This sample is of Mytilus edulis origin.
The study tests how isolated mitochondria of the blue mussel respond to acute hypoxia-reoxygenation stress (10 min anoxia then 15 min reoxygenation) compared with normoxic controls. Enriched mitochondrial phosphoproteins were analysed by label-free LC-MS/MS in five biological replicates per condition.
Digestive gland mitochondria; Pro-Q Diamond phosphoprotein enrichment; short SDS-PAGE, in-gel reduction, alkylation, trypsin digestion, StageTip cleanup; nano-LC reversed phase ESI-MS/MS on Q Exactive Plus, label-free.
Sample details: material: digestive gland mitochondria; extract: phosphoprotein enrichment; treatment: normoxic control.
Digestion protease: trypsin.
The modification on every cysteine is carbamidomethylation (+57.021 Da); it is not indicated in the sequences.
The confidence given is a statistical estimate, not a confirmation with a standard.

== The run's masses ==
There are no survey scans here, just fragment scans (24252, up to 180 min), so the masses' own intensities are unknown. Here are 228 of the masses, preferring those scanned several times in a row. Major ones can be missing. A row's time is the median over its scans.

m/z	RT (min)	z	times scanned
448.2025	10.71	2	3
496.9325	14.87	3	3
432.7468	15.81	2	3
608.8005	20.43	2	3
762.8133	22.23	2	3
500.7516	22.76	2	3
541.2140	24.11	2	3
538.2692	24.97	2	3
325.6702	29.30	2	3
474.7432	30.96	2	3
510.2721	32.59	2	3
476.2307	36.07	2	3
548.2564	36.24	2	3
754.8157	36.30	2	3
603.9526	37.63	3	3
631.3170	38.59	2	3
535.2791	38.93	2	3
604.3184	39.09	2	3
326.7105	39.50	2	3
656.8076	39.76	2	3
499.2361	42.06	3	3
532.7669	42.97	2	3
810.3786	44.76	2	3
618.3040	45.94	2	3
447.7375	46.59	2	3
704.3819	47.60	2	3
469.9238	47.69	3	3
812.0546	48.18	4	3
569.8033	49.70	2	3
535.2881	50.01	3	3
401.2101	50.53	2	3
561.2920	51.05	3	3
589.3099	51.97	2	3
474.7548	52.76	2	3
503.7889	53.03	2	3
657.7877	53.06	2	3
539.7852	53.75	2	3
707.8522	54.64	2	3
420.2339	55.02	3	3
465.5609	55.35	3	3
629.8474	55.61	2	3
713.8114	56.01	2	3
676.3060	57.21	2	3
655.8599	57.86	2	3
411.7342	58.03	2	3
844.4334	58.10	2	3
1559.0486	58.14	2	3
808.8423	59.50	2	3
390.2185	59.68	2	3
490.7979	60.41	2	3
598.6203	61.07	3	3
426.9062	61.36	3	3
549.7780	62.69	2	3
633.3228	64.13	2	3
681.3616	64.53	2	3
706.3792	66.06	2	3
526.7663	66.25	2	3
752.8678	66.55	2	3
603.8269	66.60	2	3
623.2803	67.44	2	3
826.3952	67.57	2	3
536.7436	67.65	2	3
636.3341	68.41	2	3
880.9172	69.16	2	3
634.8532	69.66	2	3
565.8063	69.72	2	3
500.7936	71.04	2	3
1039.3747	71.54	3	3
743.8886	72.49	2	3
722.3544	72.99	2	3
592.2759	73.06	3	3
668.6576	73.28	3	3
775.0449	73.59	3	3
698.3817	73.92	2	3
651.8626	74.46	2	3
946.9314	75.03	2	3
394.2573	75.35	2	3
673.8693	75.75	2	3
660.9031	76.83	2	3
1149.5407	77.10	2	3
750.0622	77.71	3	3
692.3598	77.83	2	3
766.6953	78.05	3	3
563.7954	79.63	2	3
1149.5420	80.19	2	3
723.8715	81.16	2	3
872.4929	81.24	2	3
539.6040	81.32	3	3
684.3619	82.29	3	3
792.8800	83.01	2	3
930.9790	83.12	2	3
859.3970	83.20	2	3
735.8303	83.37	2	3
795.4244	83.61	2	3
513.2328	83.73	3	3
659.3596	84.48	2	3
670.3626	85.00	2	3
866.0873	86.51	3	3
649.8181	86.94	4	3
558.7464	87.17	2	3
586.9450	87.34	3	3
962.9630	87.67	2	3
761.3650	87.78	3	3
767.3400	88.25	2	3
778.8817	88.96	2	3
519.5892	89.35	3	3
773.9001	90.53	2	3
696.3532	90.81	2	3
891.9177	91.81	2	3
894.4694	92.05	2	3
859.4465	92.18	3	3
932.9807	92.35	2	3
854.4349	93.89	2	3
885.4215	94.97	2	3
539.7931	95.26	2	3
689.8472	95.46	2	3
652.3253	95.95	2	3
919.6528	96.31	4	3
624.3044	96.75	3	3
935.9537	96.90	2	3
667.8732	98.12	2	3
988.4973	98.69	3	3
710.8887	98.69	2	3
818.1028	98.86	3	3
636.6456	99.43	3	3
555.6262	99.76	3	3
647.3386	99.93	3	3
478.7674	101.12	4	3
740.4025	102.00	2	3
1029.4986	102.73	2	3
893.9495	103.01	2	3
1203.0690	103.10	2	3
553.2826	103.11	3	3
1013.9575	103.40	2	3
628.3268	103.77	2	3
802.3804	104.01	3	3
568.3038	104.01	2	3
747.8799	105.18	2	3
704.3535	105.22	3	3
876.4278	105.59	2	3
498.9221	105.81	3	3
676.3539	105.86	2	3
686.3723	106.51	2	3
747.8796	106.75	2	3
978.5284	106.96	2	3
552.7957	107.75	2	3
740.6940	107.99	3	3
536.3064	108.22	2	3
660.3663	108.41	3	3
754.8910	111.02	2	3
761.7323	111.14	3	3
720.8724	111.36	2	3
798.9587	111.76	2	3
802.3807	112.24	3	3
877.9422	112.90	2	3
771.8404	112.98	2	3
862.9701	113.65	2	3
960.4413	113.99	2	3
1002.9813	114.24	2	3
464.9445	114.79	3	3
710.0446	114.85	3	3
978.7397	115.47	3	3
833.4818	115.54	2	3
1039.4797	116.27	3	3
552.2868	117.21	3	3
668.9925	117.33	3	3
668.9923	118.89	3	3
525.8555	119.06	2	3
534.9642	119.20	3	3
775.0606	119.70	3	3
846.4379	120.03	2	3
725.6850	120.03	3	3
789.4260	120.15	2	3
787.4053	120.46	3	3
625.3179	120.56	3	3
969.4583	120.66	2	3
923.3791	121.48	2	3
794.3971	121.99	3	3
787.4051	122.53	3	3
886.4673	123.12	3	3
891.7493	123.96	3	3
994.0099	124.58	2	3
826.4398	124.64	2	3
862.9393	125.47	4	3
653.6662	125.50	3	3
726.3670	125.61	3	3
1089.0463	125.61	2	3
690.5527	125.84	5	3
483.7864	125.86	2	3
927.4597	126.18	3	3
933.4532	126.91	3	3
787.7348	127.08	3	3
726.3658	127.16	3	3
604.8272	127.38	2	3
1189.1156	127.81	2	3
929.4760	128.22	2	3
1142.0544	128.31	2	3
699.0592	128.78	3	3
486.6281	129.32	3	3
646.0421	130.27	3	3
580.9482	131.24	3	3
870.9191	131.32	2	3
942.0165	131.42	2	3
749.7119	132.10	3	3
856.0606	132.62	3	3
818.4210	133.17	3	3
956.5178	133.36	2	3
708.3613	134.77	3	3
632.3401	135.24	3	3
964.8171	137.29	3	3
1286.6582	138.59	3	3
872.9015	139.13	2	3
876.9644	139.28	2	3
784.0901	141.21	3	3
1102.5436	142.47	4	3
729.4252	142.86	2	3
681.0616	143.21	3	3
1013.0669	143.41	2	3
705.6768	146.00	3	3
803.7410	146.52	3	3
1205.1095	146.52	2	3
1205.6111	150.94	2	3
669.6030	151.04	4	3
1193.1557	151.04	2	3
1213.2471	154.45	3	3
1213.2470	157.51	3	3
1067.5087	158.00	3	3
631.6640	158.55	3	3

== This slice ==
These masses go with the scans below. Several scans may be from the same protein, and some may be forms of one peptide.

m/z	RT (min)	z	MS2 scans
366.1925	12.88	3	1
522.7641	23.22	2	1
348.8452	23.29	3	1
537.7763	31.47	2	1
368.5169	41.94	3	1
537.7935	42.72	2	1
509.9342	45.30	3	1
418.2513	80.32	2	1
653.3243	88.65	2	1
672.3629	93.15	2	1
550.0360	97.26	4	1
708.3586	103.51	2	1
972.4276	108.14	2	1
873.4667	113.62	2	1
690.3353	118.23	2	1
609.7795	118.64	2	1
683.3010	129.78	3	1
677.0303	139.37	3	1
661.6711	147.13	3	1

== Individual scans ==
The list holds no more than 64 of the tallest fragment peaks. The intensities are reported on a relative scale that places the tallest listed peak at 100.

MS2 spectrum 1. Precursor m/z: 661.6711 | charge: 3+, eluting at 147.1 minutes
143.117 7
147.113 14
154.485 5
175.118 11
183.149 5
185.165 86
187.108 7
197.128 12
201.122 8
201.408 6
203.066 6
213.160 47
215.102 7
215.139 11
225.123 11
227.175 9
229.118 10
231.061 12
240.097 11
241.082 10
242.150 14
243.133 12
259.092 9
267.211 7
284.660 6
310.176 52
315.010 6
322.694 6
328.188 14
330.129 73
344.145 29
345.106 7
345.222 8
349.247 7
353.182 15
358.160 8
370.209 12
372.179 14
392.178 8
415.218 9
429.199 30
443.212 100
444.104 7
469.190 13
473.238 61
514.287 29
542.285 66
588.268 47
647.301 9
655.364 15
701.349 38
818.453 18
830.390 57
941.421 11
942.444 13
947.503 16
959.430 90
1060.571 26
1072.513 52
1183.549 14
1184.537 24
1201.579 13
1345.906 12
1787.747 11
Fragment ions: 147.113 (y1), 185.165 (a2), 187.108 (int(DV-CO)), 201.122 (int(ID-CO)), 203.066 (int(DD-CO)), 213.160 (b2), 215.102 (int(DV)), 215.139 (int(LE-CO)), 225.123 (int(LE-H2O)), 229.118 (int(ID)), 231.061 (int(DD)), 241.082 (int(EE-H2O)), 242.150 (int(LQ)), 243.133 (int(LE)), 259.092 (int(EE)), 310.176 (y2), 328.188 (b3), 330.129 (int(DDV)), 344.145 (int(IDD)), 358.160 (int(ELD)), 370.209 (int(LQQ)), 372.179 (int(LEE)), 392.178 (int(LDY)), 415.218 (a4), 443.212 (b4), 473.238 (y3), 514.287 (a5), 542.285 (b5), 588.268 (y4), 655.364 (b6), 701.349 (y5), 830.390 (y6), 941.421 (y7-H2O), 959.430 (y7), 1072.513 (y8), 1183.549 (y9-NH3)
Candidate peptides: {"VIDDVLQQLEELDYYK": "almost certain"}
Protein: AnmK (MEDL_815, A0A8S3PPN7)

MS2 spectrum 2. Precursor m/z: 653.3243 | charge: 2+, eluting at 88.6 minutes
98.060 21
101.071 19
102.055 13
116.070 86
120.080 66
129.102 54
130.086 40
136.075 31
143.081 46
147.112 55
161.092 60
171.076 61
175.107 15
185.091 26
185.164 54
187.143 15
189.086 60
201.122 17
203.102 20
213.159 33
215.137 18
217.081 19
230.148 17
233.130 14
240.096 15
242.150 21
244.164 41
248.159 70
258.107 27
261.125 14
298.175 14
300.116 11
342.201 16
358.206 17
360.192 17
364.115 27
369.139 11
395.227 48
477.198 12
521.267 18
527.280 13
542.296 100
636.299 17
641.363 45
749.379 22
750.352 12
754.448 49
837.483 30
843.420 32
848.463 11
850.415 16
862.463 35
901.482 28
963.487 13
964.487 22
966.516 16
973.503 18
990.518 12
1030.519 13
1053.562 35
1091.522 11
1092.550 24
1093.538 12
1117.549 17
Fragment ions: 102.055 (immonium E), 120.080 (immonium F), 129.102 (y1-H2O), 130.086 (y1-NH3), 147.112 (y1), 161.092 (a2), 171.076 (b2-H2O), 185.164 (int(LV-CO)), 189.086 (b2), 213.159 (int(LV)), 217.081 (int(SE)), 230.148 (y2-H2O), 233.130 (int(M[Oxidation]L-CO)), 248.159 (y2), 258.107 (b3-H2O), 261.125 (int(M[Oxidation]L)), 360.192 (int(M[Oxidation]LV)), 364.115 (int(SEM[Oxidation])), 395.227 (y3), 477.198 (int(SEM[Oxidation]L)), 542.296 (y4), 641.363 (y5), 754.448 (y6), 837.483 (y7-CH4SO), 901.482 (y7), 1030.519 (y8), 1053.562 (y9-CH4SO), 1117.549 (y9)
Candidate peptides: {"STSEM[Oxidation]LVFFTK": "almost certain"}
Protein: COL6A (MEDL_61672, A0A8S3UXN4)

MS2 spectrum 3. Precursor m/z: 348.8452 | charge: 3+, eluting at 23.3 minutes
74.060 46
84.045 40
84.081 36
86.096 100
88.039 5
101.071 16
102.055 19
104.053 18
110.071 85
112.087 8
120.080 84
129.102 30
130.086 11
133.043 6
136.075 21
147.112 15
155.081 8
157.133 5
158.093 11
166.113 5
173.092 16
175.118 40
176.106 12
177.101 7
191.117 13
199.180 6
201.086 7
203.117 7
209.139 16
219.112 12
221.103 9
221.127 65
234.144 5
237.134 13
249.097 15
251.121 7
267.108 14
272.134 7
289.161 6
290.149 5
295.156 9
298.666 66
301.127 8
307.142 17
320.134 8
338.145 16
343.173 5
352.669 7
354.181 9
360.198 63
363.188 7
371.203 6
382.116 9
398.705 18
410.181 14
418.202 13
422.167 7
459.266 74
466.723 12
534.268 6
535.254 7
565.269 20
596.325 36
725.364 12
Fragment ions: 74.060 (a1), 84.045 (immonium E-H2O), 102.055 (immonium E), 110.071 (immonium H), 112.087 (immonium R-NH3), 120.080 (immonium F), 158.093 (y1-NH3), 173.092 (int(AE-CO)), 175.118 (y1), 191.117 (int(FA-CO)), 201.086 (int(AE)), 209.139 (int(HV-CO)), 219.112 (int(FA)), 221.127 (a2), 237.134 (int(HV)), 249.097 (int(EH-H2O)), 267.108 (int(EH)), 272.134 (y2-NH3), 289.161 (y2), 290.149 (y5-NH3(2+)), 298.666 (y5(2+)), 320.134 (int(AEH-H2O)), 338.145 (int(AEH)), 354.181 (y6-H2O(2+)), 360.198 (y3), 363.188 (y6(2+)), 398.705 (y7(2+)), 459.266 (y4), 596.325 (y5), 725.364 (y6)
Candidate peptides: {"TFAEHVANR": "almost certain"}
Protein: AnmK (MEDL_815, A0A8S3PPN7)

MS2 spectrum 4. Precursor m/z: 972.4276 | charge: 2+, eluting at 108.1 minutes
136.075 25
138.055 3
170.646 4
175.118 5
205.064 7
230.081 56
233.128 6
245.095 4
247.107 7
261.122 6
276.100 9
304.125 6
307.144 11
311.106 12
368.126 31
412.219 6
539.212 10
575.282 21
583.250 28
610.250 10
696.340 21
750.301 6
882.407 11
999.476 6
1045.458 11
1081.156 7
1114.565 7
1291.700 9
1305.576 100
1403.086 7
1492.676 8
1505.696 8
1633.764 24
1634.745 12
Fragment ions: 136.075 (immonium Y), 205.064 (int(M[Oxidation]G)), 233.128 (int(PY-CO)), 247.107 (b2-CH4SO), 261.122 (int(PY)), 276.100 (int(M[Oxidation]GA)), 307.144 (y2), 311.106 (b2), 368.126 (b3), 539.212 (int(PYYD)), 575.282 (b6-CH4SO), 583.250 (y4), 610.250 (int(PYYDA)), 696.340 (y5), 882.407 (y7), 1045.458 (y8), 1305.576 (y10), 1505.696 (y12), 1633.764 (y14)
Candidate peptides: {"YM[Oxidation]GASLPYYDAIEFCK": "almost certain"}
Protein: SRCR domain-containing protein (MEDL_37353, A0A8S3SWP0)

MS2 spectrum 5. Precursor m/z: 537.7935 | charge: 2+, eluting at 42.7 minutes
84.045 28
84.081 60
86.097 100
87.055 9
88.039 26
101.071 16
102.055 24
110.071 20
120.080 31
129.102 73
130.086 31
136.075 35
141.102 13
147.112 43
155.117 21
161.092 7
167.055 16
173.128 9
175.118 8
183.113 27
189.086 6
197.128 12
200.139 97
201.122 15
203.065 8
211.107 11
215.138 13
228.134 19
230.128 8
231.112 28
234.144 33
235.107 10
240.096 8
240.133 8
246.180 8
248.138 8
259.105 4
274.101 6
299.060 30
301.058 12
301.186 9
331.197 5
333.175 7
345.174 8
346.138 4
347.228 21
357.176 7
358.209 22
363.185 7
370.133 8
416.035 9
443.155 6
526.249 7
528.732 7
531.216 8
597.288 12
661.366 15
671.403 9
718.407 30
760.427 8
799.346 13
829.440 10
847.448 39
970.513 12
Fragment ions: 84.045 (immonium E-H2O), 84.081 (immonium K-NH3), 86.097 (immonium L/I), 87.055 (a1), 102.055 (immonium E), 129.102 (y1-H2O), 130.086 (y1-NH3), 147.112 (y1), 200.139 (a2), 211.107 (b2-NH3), 228.134 (b2), 246.180 (y2), 259.105 (int(GNS)), 331.197 (y6(2+)), 347.228 (y3), 357.176 (b3), 718.407 (y7), 829.440 (y8-H2O), 847.448 (y8)
Candidate peptides: {"NLEGNSITVK": "almost certain"}
Protein: SLC25A27 (MEDL_57884, A0A8S3UQE6)
Likely interfering peptide: QFSDAYESK (2+, m/z 537.74): 234.144 (y2), 363.185 (y3), 526.249 (y4), 597.288 (y5), 799.346 (y7)

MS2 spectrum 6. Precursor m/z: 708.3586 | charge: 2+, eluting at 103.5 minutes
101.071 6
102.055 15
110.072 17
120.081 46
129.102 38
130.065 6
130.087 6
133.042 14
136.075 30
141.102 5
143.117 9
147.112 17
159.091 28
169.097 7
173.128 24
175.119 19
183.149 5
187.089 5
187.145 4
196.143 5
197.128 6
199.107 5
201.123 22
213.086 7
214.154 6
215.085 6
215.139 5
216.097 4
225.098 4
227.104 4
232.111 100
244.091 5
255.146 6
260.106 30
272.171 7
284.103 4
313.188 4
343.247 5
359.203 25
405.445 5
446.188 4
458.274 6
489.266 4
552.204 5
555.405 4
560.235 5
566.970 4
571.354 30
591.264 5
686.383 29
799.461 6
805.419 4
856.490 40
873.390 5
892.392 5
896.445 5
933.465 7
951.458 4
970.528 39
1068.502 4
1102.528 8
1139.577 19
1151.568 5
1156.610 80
Fragment ions: 133.042 (a1), 159.091 (immonium W), 175.119 (y1), 232.111 (a2), 255.146 (y2-NH3), 260.106 (b2), 272.171 (y2), 359.203 (y3), 446.188 (b3), 458.274 (y4), 560.235 (b4), 571.354 (y5), 686.383 (y6), 799.461 (y7), 856.490 (y8), 970.528 (y9), 1139.577 (y10-NH3), 1156.610 (y10)
Candidate peptides: {"CVWNGIDLVSPR": "almost certain"}
Protein: SRCR domain-containing protein (MEDL_37353, A0A8S3SWP0)

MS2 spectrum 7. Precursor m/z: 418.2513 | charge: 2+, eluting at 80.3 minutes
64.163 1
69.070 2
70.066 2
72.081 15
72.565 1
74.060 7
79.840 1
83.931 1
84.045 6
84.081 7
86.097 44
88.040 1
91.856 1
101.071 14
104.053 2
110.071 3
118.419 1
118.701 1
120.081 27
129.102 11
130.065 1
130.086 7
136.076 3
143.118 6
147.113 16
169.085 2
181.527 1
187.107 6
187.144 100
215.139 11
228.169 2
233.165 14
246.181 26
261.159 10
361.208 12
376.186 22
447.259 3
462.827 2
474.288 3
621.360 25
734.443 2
Fragment ions: 72.081 (immonium V), 74.060 (a1), 84.081 (immonium K-NH3), 86.097 (immonium L/I), 88.040 (immonium D), 120.081 (immonium F), 129.102 (y1-H2O), 130.086 (y1-NH3), 147.113 (y1), 187.144 (a2), 215.139 (b2), 228.169 (y2-H2O), 233.165 (int(LF-CO)), 246.181 (y2), 261.159 (int(LF)), 361.208 (y3), 376.186 (int(FID)), 474.288 (y4), 621.360 (y5), 734.443 (y6)
Candidate peptides: {"TLFIDVK": "almost certain"}
Protein: CARD domain-containing protein (MEDL_23571, A0A8S3RME3)

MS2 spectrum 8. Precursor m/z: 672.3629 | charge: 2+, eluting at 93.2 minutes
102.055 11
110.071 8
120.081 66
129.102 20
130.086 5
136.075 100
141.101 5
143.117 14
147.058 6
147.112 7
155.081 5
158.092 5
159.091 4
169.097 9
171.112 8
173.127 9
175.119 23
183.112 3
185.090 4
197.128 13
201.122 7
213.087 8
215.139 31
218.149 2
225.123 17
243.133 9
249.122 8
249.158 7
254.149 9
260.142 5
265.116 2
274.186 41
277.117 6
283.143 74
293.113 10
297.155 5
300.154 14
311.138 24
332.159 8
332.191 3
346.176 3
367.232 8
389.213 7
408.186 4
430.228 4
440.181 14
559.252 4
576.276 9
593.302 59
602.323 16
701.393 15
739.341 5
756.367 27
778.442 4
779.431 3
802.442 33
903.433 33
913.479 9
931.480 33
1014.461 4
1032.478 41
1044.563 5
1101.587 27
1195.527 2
Fragment ions: 102.055 (a1), 158.092 (y1-NH3), 175.119 (y1), 215.139 (a2), 225.123 (b2-H2O), 243.133 (b2), 274.186 (y2), 300.154 (b3), 389.213 (y3), 602.323 (y5), 701.393 (y6), 802.442 (y7), 913.479 (y8-H2O), 931.480 (y8), 1044.563 (y9), 1101.587 (y10)
Candidate peptides: {"ELGLETVNVDVR": "almost certain"}
Protein: SRCR domain-containing protein (MEDL_37353, A0A8S3SWP0)
Likely interfering peptide: FYEFYPAYSR (2+, m/z 671.81): 311.138 (b2), 440.181 (b3), 593.302 (y5), 756.367 (y6), 903.433 (y7), 1032.478 (y8)

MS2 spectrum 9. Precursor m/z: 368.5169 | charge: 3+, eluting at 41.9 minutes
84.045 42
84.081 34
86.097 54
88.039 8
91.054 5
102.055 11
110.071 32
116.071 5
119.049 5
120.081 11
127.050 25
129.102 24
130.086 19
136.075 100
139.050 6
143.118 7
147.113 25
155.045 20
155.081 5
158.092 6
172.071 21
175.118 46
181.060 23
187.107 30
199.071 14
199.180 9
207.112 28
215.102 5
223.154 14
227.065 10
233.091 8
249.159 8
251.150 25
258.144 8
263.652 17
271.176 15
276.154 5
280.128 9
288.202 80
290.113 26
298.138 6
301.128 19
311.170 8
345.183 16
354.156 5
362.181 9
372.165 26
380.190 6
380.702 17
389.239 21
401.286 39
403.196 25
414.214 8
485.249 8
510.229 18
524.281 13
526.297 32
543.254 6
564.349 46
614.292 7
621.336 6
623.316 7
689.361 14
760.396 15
Fragment ions: 84.045 (immonium E-H2O), 84.081 (immonium K-NH3), 86.097 (immonium L/I), 88.039 (immonium D), 102.055 (a1), 110.071 (immonium H), 129.102 (y1-H2O), 130.086 (y1-NH3), 136.075 (immonium Y), 147.113 (y1), 227.065 (b2-H2O), 258.144 (y2-H2O), 263.652 (y4(2+)), 276.154 (y2), 345.183 (y5(2+)), 362.181 (int(HLE-H2O)), 372.165 (int(AYH)), 380.190 (int(HLE)), 380.702 (y6(2+)), 389.239 (y3), 414.214 (int(YHL)), 485.249 (int(AYHL)), 526.297 (y4), 543.254 (int(YHLE)), 689.361 (y5), 760.396 (y6)
Candidate peptides: {"EDVAYHLEK": "almost certain"}
Protein: COL6A (MEDL_61672, A0A8S3UXN4)

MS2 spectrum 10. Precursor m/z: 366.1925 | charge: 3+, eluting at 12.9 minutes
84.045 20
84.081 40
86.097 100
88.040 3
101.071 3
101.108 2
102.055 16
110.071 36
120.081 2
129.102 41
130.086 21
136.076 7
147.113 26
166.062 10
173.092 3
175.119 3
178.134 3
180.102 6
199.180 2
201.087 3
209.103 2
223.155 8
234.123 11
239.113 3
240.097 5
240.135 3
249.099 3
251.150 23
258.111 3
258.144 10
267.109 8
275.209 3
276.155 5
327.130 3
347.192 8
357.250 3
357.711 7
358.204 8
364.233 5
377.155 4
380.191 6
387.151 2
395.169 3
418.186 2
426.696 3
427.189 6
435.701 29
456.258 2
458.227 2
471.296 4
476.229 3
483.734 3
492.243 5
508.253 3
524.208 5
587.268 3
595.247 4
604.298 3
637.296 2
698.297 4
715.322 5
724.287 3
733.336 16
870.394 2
Fragment ions: 84.045 (immonium E-H2O), 84.081 (immonium K-NH3), 86.097 (immonium L/I), 101.071 (immonium Q), 101.108 (immonium K), 102.055 (immonium E), 110.071 (immonium H), 129.102 (y1-H2O), 130.086 (y1-NH3), 147.113 (y1), 173.092 (int(EA-CO)), 199.180 (a2), 201.087 (int(EA)), 223.155 (int(LH-CO)), 239.113 (int(HE-CO)), 240.097 (int(EQ-H2O)), 249.099 (int(HE-H2O)), 251.150 (int(LH)), 258.111 (int(EQ)), 258.144 (y2-H2O), 267.109 (int(HE)), 276.155 (y2), 347.192 (y3), 364.233 (b3), 377.155 (int(HEQ-H2O)), 380.191 (int(LHE)), 387.151 (int(EQE)), 395.169 (int(HEQ)), 426.696 (y7-H2O(2+)), 427.189 (y7-NH3(2+)), 435.701 (y7(2+)), 458.227 (y4-H2O), 483.734 (y8-NH3(2+)), 492.243 (y8(2+)), 508.253 (int(LHEQ)), 524.208 (int(HEQE)), 587.268 (y5-NH3), 604.298 (y5), 715.322 (y6-H2O), 733.336 (y6), 870.394 (y7)
Candidate peptides: {"ILHEQEAEK": "almost certain"}
Protein: Armadillo repeat-containing protein 3 (MEDL_57363, A0A8S3UNT4)

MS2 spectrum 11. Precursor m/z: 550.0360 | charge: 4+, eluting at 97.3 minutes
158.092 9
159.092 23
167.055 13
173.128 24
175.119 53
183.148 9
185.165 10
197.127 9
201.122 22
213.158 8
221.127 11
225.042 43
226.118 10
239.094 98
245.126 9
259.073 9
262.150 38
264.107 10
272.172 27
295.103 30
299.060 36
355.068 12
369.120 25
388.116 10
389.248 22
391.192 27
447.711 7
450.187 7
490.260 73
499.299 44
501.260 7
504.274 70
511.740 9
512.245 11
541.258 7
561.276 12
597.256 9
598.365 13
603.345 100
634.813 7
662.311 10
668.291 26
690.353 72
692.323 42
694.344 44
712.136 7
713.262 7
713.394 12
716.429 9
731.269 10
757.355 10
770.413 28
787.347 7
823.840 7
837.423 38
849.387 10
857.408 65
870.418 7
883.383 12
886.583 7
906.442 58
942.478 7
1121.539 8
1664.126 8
Fragment ions: 158.092 (y1-NH3), 175.119 (y1), 226.118 (b2-H2O), 245.126 (y2-NH3), 262.150 (y2), 391.192 (y3), 490.260 (y4), 501.260 (b4), 511.740 (b9(2+)), 512.245 (b9(2+) isotope), 561.276 (b10(2+)), 603.345 (y5), 634.813 (b11(2+)), 692.323 (b12(2+)), 694.344 (y12-NH3(2+)), 716.429 (y6), 1121.539 (b10)
Candidate peptides: {"KDEKPPPDDVFDPLLVESR as its M+1 isotope": "almost certain"}
Protein: Armadillo repeat-containing protein 3 (MEDL_57363, A0A8S3UNT4)

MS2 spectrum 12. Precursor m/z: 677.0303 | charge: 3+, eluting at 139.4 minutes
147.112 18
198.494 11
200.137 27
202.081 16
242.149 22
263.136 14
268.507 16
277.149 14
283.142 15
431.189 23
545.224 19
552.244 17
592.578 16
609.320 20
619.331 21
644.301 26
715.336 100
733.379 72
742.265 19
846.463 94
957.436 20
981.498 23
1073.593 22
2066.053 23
Fragment ions: 147.112 (y1), 200.137 (y2-H2O), 202.081 (int(NS)), 242.149 (int(LQ)), 431.189 (int(PFAD)), 619.331 (y6), 644.301 (b6), 715.336 (b7), 733.379 (y7), 846.463 (y8), 1073.593 (y10)
Candidate peptides: {"NPFADVALQNLLNSNLSAK": "highly likely"}
Protein: Armadillo repeat-containing protein 3 (MEDL_57363, A0A8S3UNT4)

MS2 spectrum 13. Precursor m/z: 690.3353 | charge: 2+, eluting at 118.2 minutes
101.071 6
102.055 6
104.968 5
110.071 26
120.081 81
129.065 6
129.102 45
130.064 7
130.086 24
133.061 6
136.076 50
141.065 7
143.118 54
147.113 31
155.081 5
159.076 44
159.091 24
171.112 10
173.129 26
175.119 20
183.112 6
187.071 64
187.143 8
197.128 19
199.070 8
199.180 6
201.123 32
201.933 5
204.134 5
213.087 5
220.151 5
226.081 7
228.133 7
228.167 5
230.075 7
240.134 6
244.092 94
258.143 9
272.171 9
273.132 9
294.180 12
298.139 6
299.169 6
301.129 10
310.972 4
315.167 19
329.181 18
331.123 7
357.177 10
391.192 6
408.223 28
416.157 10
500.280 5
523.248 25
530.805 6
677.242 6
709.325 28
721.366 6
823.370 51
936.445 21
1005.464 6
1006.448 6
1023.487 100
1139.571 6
Fragment ions: 101.071 (int(AG-CO)), 120.081 (immonium F), 129.065 (int(AG)), 129.102 (y1-H2O), 130.086 (y1-NH3), 143.118 (int(GI-CO)), 147.113 (y1), 159.076 (a2), 159.091 (immonium W), 171.112 (int(GI)), 173.129 (int(IS-CO)), 183.112 (int(IS-H2O)), 187.071 (b2), 201.123 (int(IS)), 226.081 (b3-H2O), 228.133 (int(IN)), 230.075 (int(DN)), 240.134 (int(GIS-H2O)), 244.092 (b3), 258.143 (int(GIS)), 273.132 (int(NW-CO)), 294.180 (y2), 301.129 (int(NW)), 315.167 (int(SIN)), 329.181 (a4), 357.177 (b4), 408.223 (y3), 416.157 (int(NWD)), 523.248 (y4), 709.325 (y5), 823.370 (y6), 1023.487 (y8)
Candidate peptides: {"DAGISINWDNFK": "almost certain"}
Protein: Lysosomal protein NCU-G1 (MEDL_42553, A0A8S3T7Z5)

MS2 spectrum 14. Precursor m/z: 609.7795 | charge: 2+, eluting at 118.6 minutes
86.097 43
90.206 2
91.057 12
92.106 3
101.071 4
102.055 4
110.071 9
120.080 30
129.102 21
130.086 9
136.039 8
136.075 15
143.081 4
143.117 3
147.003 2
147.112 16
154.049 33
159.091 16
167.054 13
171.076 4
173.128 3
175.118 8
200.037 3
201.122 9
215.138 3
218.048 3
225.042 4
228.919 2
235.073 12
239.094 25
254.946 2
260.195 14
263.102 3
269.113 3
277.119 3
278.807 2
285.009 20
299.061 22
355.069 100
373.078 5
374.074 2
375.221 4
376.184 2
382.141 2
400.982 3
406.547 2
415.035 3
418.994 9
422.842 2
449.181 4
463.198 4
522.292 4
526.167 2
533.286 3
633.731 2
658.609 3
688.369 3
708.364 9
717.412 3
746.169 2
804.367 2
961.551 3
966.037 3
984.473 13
Fragment ions: 86.097 (immonium L/I), 102.055 (immonium E), 120.080 (immonium F), 129.102 (y1-H2O), 130.086 (y1-NH3), 147.112 (y1), 159.091 (immonium W), 171.076 (b2-CH4SO), 235.073 (b2), 260.195 (y2), 375.221 (y3), 376.184 (int(FDL)), 382.141 (b3), 449.181 (int(WFD)), 463.198 (int(FEW)), 522.292 (y4), 708.364 (y5), 984.473 (y7)
Candidate peptides: {"SM[Oxidation]FEWFDLK": "almost certain"}
Protein: Lysosomal protein NCU-G1 (MEDL_42553, A0A8S3T7Z5)

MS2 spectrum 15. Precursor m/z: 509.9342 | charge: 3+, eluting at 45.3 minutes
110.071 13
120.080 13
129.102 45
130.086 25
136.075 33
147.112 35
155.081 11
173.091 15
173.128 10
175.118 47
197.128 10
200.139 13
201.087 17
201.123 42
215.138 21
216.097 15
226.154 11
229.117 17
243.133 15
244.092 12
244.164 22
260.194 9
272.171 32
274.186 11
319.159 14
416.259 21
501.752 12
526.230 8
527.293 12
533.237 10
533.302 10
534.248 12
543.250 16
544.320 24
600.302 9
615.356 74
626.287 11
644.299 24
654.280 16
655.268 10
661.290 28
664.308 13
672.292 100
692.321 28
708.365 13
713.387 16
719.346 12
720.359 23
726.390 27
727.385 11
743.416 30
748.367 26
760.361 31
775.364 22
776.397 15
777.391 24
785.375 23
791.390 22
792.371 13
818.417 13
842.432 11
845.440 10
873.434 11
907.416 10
Fragment ions: 175.118 (y1), 416.259 (y3), 527.293 (y4-NH3), 543.250 (b4), 544.320 (y4), 615.356 (y5), 644.299 (a5), 654.280 (b5-H2O), 655.268 (b5-NH3), 672.292 (b5), 726.390 (y6-NH3), 743.416 (y6), 785.375 (b6)
Candidate peptides: {"QREEEIQAQLQR": "almost certain"}
Protein: Armadillo repeat-containing protein 3 (MEDL_57363, A0A8S3UNT4)

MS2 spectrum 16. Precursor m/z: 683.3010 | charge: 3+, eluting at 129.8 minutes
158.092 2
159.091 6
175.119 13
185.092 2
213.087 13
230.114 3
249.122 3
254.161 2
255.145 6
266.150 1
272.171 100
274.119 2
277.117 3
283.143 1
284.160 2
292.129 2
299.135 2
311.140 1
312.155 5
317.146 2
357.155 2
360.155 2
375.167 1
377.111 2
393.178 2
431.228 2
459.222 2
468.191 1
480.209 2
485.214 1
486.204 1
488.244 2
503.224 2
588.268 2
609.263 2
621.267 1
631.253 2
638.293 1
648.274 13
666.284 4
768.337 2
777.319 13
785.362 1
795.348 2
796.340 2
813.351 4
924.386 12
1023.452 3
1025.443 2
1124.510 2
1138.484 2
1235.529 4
Fragment ions: 158.092 (y1-NH3), 159.091 (immonium W), 175.119 (y1), 185.092 (int(PD-CO)), 213.087 (int(PD)), 230.114 (int(TQ)), 249.122 (int(FE-CO)), 254.161 (y2-H2O), 255.145 (y2-NH3), 272.171 (y2), 274.119 (b2), 277.117 (int(FE)), 283.143 (int(YF-CO)), 292.129 (int(QY)), 299.135 (int(STQ-H2O)), 311.140 (int(YF)), 312.155 (int(PDV)), 317.146 (int(STQ)), 357.155 (b3-H2O), 360.155 (int(FPD)), 375.167 (b3), 377.111 (int(CTD)), 393.178 (int(TQY)), 459.222 (int(FPDV)), 480.209 (int(STQY)), 485.214 (b4-H2O), 486.204 (b4-NH3), 488.244 (y4), 503.224 (b4), 588.268 (int(PDVFE)), 609.263 (y10-H2O(2+)), 631.253 (y5-NH3), 638.293 (a5), 648.274 (y5), 666.284 (b5), 777.319 (y6), 785.362 (a6), 795.348 (b6-H2O), 796.340 (b6-NH3), 813.351 (b6), 924.386 (y7), 1023.452 (y8), 1025.443 (b8), 1124.510 (b9), 1138.484 (y9), 1235.529 (y10)
Candidate peptides: {"WSTQYFPDVFECTDPR": "almost certain"}
Protein: COL6A (MEDL_61672, A0A8S3UXN4)

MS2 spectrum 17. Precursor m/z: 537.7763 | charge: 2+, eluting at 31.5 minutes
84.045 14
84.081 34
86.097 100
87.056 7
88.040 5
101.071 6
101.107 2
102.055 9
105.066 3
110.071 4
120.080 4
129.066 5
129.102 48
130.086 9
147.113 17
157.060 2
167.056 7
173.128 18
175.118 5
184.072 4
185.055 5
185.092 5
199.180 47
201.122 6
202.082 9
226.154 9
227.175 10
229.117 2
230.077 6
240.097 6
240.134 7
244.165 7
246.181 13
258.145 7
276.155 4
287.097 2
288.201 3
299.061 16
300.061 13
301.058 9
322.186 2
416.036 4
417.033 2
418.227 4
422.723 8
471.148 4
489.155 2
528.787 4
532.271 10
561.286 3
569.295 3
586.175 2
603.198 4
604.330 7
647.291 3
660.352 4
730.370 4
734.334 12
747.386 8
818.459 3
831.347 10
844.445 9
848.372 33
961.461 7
Fragment ions: 84.081 (immonium K-NH3), 86.097 (immonium L/I), 87.056 (immonium N), 88.040 (immonium D), 101.107 (immonium K), 129.102 (y1-H2O), 130.086 (y1-NH3), 147.113 (y1), 184.072 (int(NS-H2O)), 199.180 (a2), 202.082 (int(NS)), 227.175 (b2), 230.077 (int(DN)), 246.181 (y2), 287.097 (int(DNG)), 418.227 (y4), 532.271 (y5), 647.291 (y6), 734.334 (y7), 831.347 (y8-NH3), 848.372 (y8), 961.461 (y9)
Candidate peptides: {"LLNSDNGDVK": "almost certain"}
Protein: Armadillo repeat-containing protein 3 (MEDL_57363, A0A8S3UNT4)

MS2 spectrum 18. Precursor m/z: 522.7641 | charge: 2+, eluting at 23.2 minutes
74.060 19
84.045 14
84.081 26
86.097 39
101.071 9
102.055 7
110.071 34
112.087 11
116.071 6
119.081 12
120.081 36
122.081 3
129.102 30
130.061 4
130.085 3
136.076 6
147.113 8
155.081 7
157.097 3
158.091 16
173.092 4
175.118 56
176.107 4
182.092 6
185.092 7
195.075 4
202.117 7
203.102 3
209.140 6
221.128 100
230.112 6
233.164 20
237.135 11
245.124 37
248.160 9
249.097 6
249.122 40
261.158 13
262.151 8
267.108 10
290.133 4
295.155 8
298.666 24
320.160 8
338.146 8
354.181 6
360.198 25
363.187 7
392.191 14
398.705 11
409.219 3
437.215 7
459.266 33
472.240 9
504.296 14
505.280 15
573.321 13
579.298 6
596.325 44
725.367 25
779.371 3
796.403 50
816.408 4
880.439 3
Same neutral mass as scan 3, in a different charge state and at about the same time. Shared peaks include that scan's y1, y3, y4, y5, y5(2+), y6, y6(2+) and y7(2+).
Fragment ions: 74.060 (a1), 84.045 (immonium E-H2O), 102.055 (immonium E), 110.071 (immonium H), 112.087 (immonium R-NH3), 120.081 (immonium F), 158.091 (y1-NH3), 175.118 (y1), 209.140 (int(HV-CO)), 221.128 (a2), 237.135 (int(HV)), 249.097 (int(EH-H2O)), 249.122 (b2), 267.108 (int(EH)), 298.666 (y5(2+)), 320.160 (b3), 338.146 (int(AEH)), 354.181 (y6-H2O(2+)), 360.198 (y3), 363.187 (y6(2+)), 398.705 (y7(2+)), 437.215 (int(AEHV)), 459.266 (y4), 472.240 (y8(2+)), 579.298 (y5-NH3), 596.325 (y5), 725.367 (y6), 779.371 (y7-NH3), 796.403 (y7)
Candidate peptides: {"TFAEHVANR": "almost certain"}
Protein: AnmK (MEDL_815, A0A8S3PPN7)

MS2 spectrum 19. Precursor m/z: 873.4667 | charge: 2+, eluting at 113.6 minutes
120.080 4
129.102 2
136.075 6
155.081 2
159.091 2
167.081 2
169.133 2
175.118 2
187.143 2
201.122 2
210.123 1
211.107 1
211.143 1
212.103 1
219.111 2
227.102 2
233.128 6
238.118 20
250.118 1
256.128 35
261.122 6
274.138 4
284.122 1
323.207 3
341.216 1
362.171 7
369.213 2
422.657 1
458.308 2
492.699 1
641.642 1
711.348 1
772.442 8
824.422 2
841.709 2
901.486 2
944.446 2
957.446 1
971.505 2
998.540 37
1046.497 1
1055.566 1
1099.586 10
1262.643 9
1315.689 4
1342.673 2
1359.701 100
Fragment ions: 136.075 (immonium Y), 155.081 (b2-H2O), 159.091 (immonium W), 175.118 (y1), 211.143 (int(IP)), 227.102 (int(PE)), 233.128 (int(PY-CO)), 256.128 (b3-H2O), 261.122 (int(PY)), 274.138 (b3), 362.171 (int(PYT)), 369.213 (b4-H2O), 458.308 (y4), 711.348 (int(PEWQGL)), 772.442 (y6), 901.486 (y7), 998.540 (y8), 1099.586 (y9), 1262.643 (y10), 1342.673 (y11-NH3), 1359.701 (y11)
Candidate peptides: {"ATTIPYTPEWQGLLR": "almost certain"}
Protein: AnmK (MEDL_815, A0A8S3PPN7)

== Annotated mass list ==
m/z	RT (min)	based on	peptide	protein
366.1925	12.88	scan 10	ILHEQEAEK	Armadillo repeat-containing protein 3 (A0A8S3UNT4)
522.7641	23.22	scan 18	TFAEHVANR	AnmK (A0A8S3PPN7)
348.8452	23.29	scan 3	TFAEHVANR	AnmK (A0A8S3PPN7)
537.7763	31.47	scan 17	LLNSDNGDVK	Armadillo repeat-containing protein 3 (A0A8S3UNT4)
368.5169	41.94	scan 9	EDVAYHLEK	COL6A (A0A8S3UXN4)
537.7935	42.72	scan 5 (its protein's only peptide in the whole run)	NLEGNSITVK	SLC25A27 (A0A8S3UQE6) (rests on one peptide)
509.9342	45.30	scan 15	QREEEIQAQLQR	Armadillo repeat-containing protein 3 (A0A8S3UNT4)
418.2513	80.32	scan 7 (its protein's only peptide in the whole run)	TLFIDVK	CARD domain-containing protein (A0A8S3RME3) (rests on one peptide)
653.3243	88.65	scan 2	STSEM[Oxidation]LVFFTK	COL6A (A0A8S3UXN4)
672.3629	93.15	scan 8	ELGLETVNVDVR	SRCR domain-containing protein (A0A8S3SWP0)
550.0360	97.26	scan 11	KDEKPPPDDVFDPLLVESR as its M+1 isotope	Armadillo repeat-containing protein 3 (A0A8S3UNT4)
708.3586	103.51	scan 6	CVWNGIDLVSPR	SRCR domain-containing protein (A0A8S3SWP0)
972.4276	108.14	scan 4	YM[Oxidation]GASLPYYDAIEFCK	SRCR domain-containing protein (A0A8S3SWP0)
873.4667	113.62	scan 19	ATTIPYTPEWQGLLR	AnmK (A0A8S3PPN7)
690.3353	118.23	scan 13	DAGISINWDNFK	Lysosomal protein NCU-G1 (A0A8S3T7Z5)
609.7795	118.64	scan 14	SM[Oxidation]FEWFDLK	Lysosomal protein NCU-G1 (A0A8S3T7Z5)
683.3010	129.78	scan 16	WSTQYFPDVFECTDPR	COL6A (A0A8S3UXN4)
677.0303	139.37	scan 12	NPFADVALQNLLNSNLSAK	Armadillo repeat-containing protein 3 (A0A8S3UNT4)
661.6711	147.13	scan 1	VIDDVLQQLEELDYYK	AnmK (A0A8S3PPN7)

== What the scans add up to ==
- Scans 1, 3, 18 and 19: 3 peptides of AnmK (MEDL_815, A0A8S3PPN7). These scans cover residues 41-55, 212-227 and 260-268 of its 401 residues.
- Scans 2, 9 and 16: 3 peptides of COL6A (MEDL_61672, A0A8S3UXN4). These scans cover residues 182-190, 341-356 and 434-444 of its 2657 residues.
- Scans 4, 6 and 8: 3 peptides of SRCR domain-containing protein (MEDL_37353, A0A8S3SWP0). These scans cover residues 326-337, 470-481 and 958-973 of its 1489 residues.
- Scans 10, 11, 12, 15 and 17: 5 peptides of Armadillo repeat-containing protein 3 (MEDL_57363, A0A8S3UNT4). These scans cover residues 25-43, 369-377, 423-432, 596-614 and 723-734 of its 930 residues.
- Scans 13 and 14: 2 peptides of Lysosomal protein NCU-G1 (MEDL_42553, A0A8S3T7Z5). These scans cover residues 85-96 and 156-164 of its 426 residues.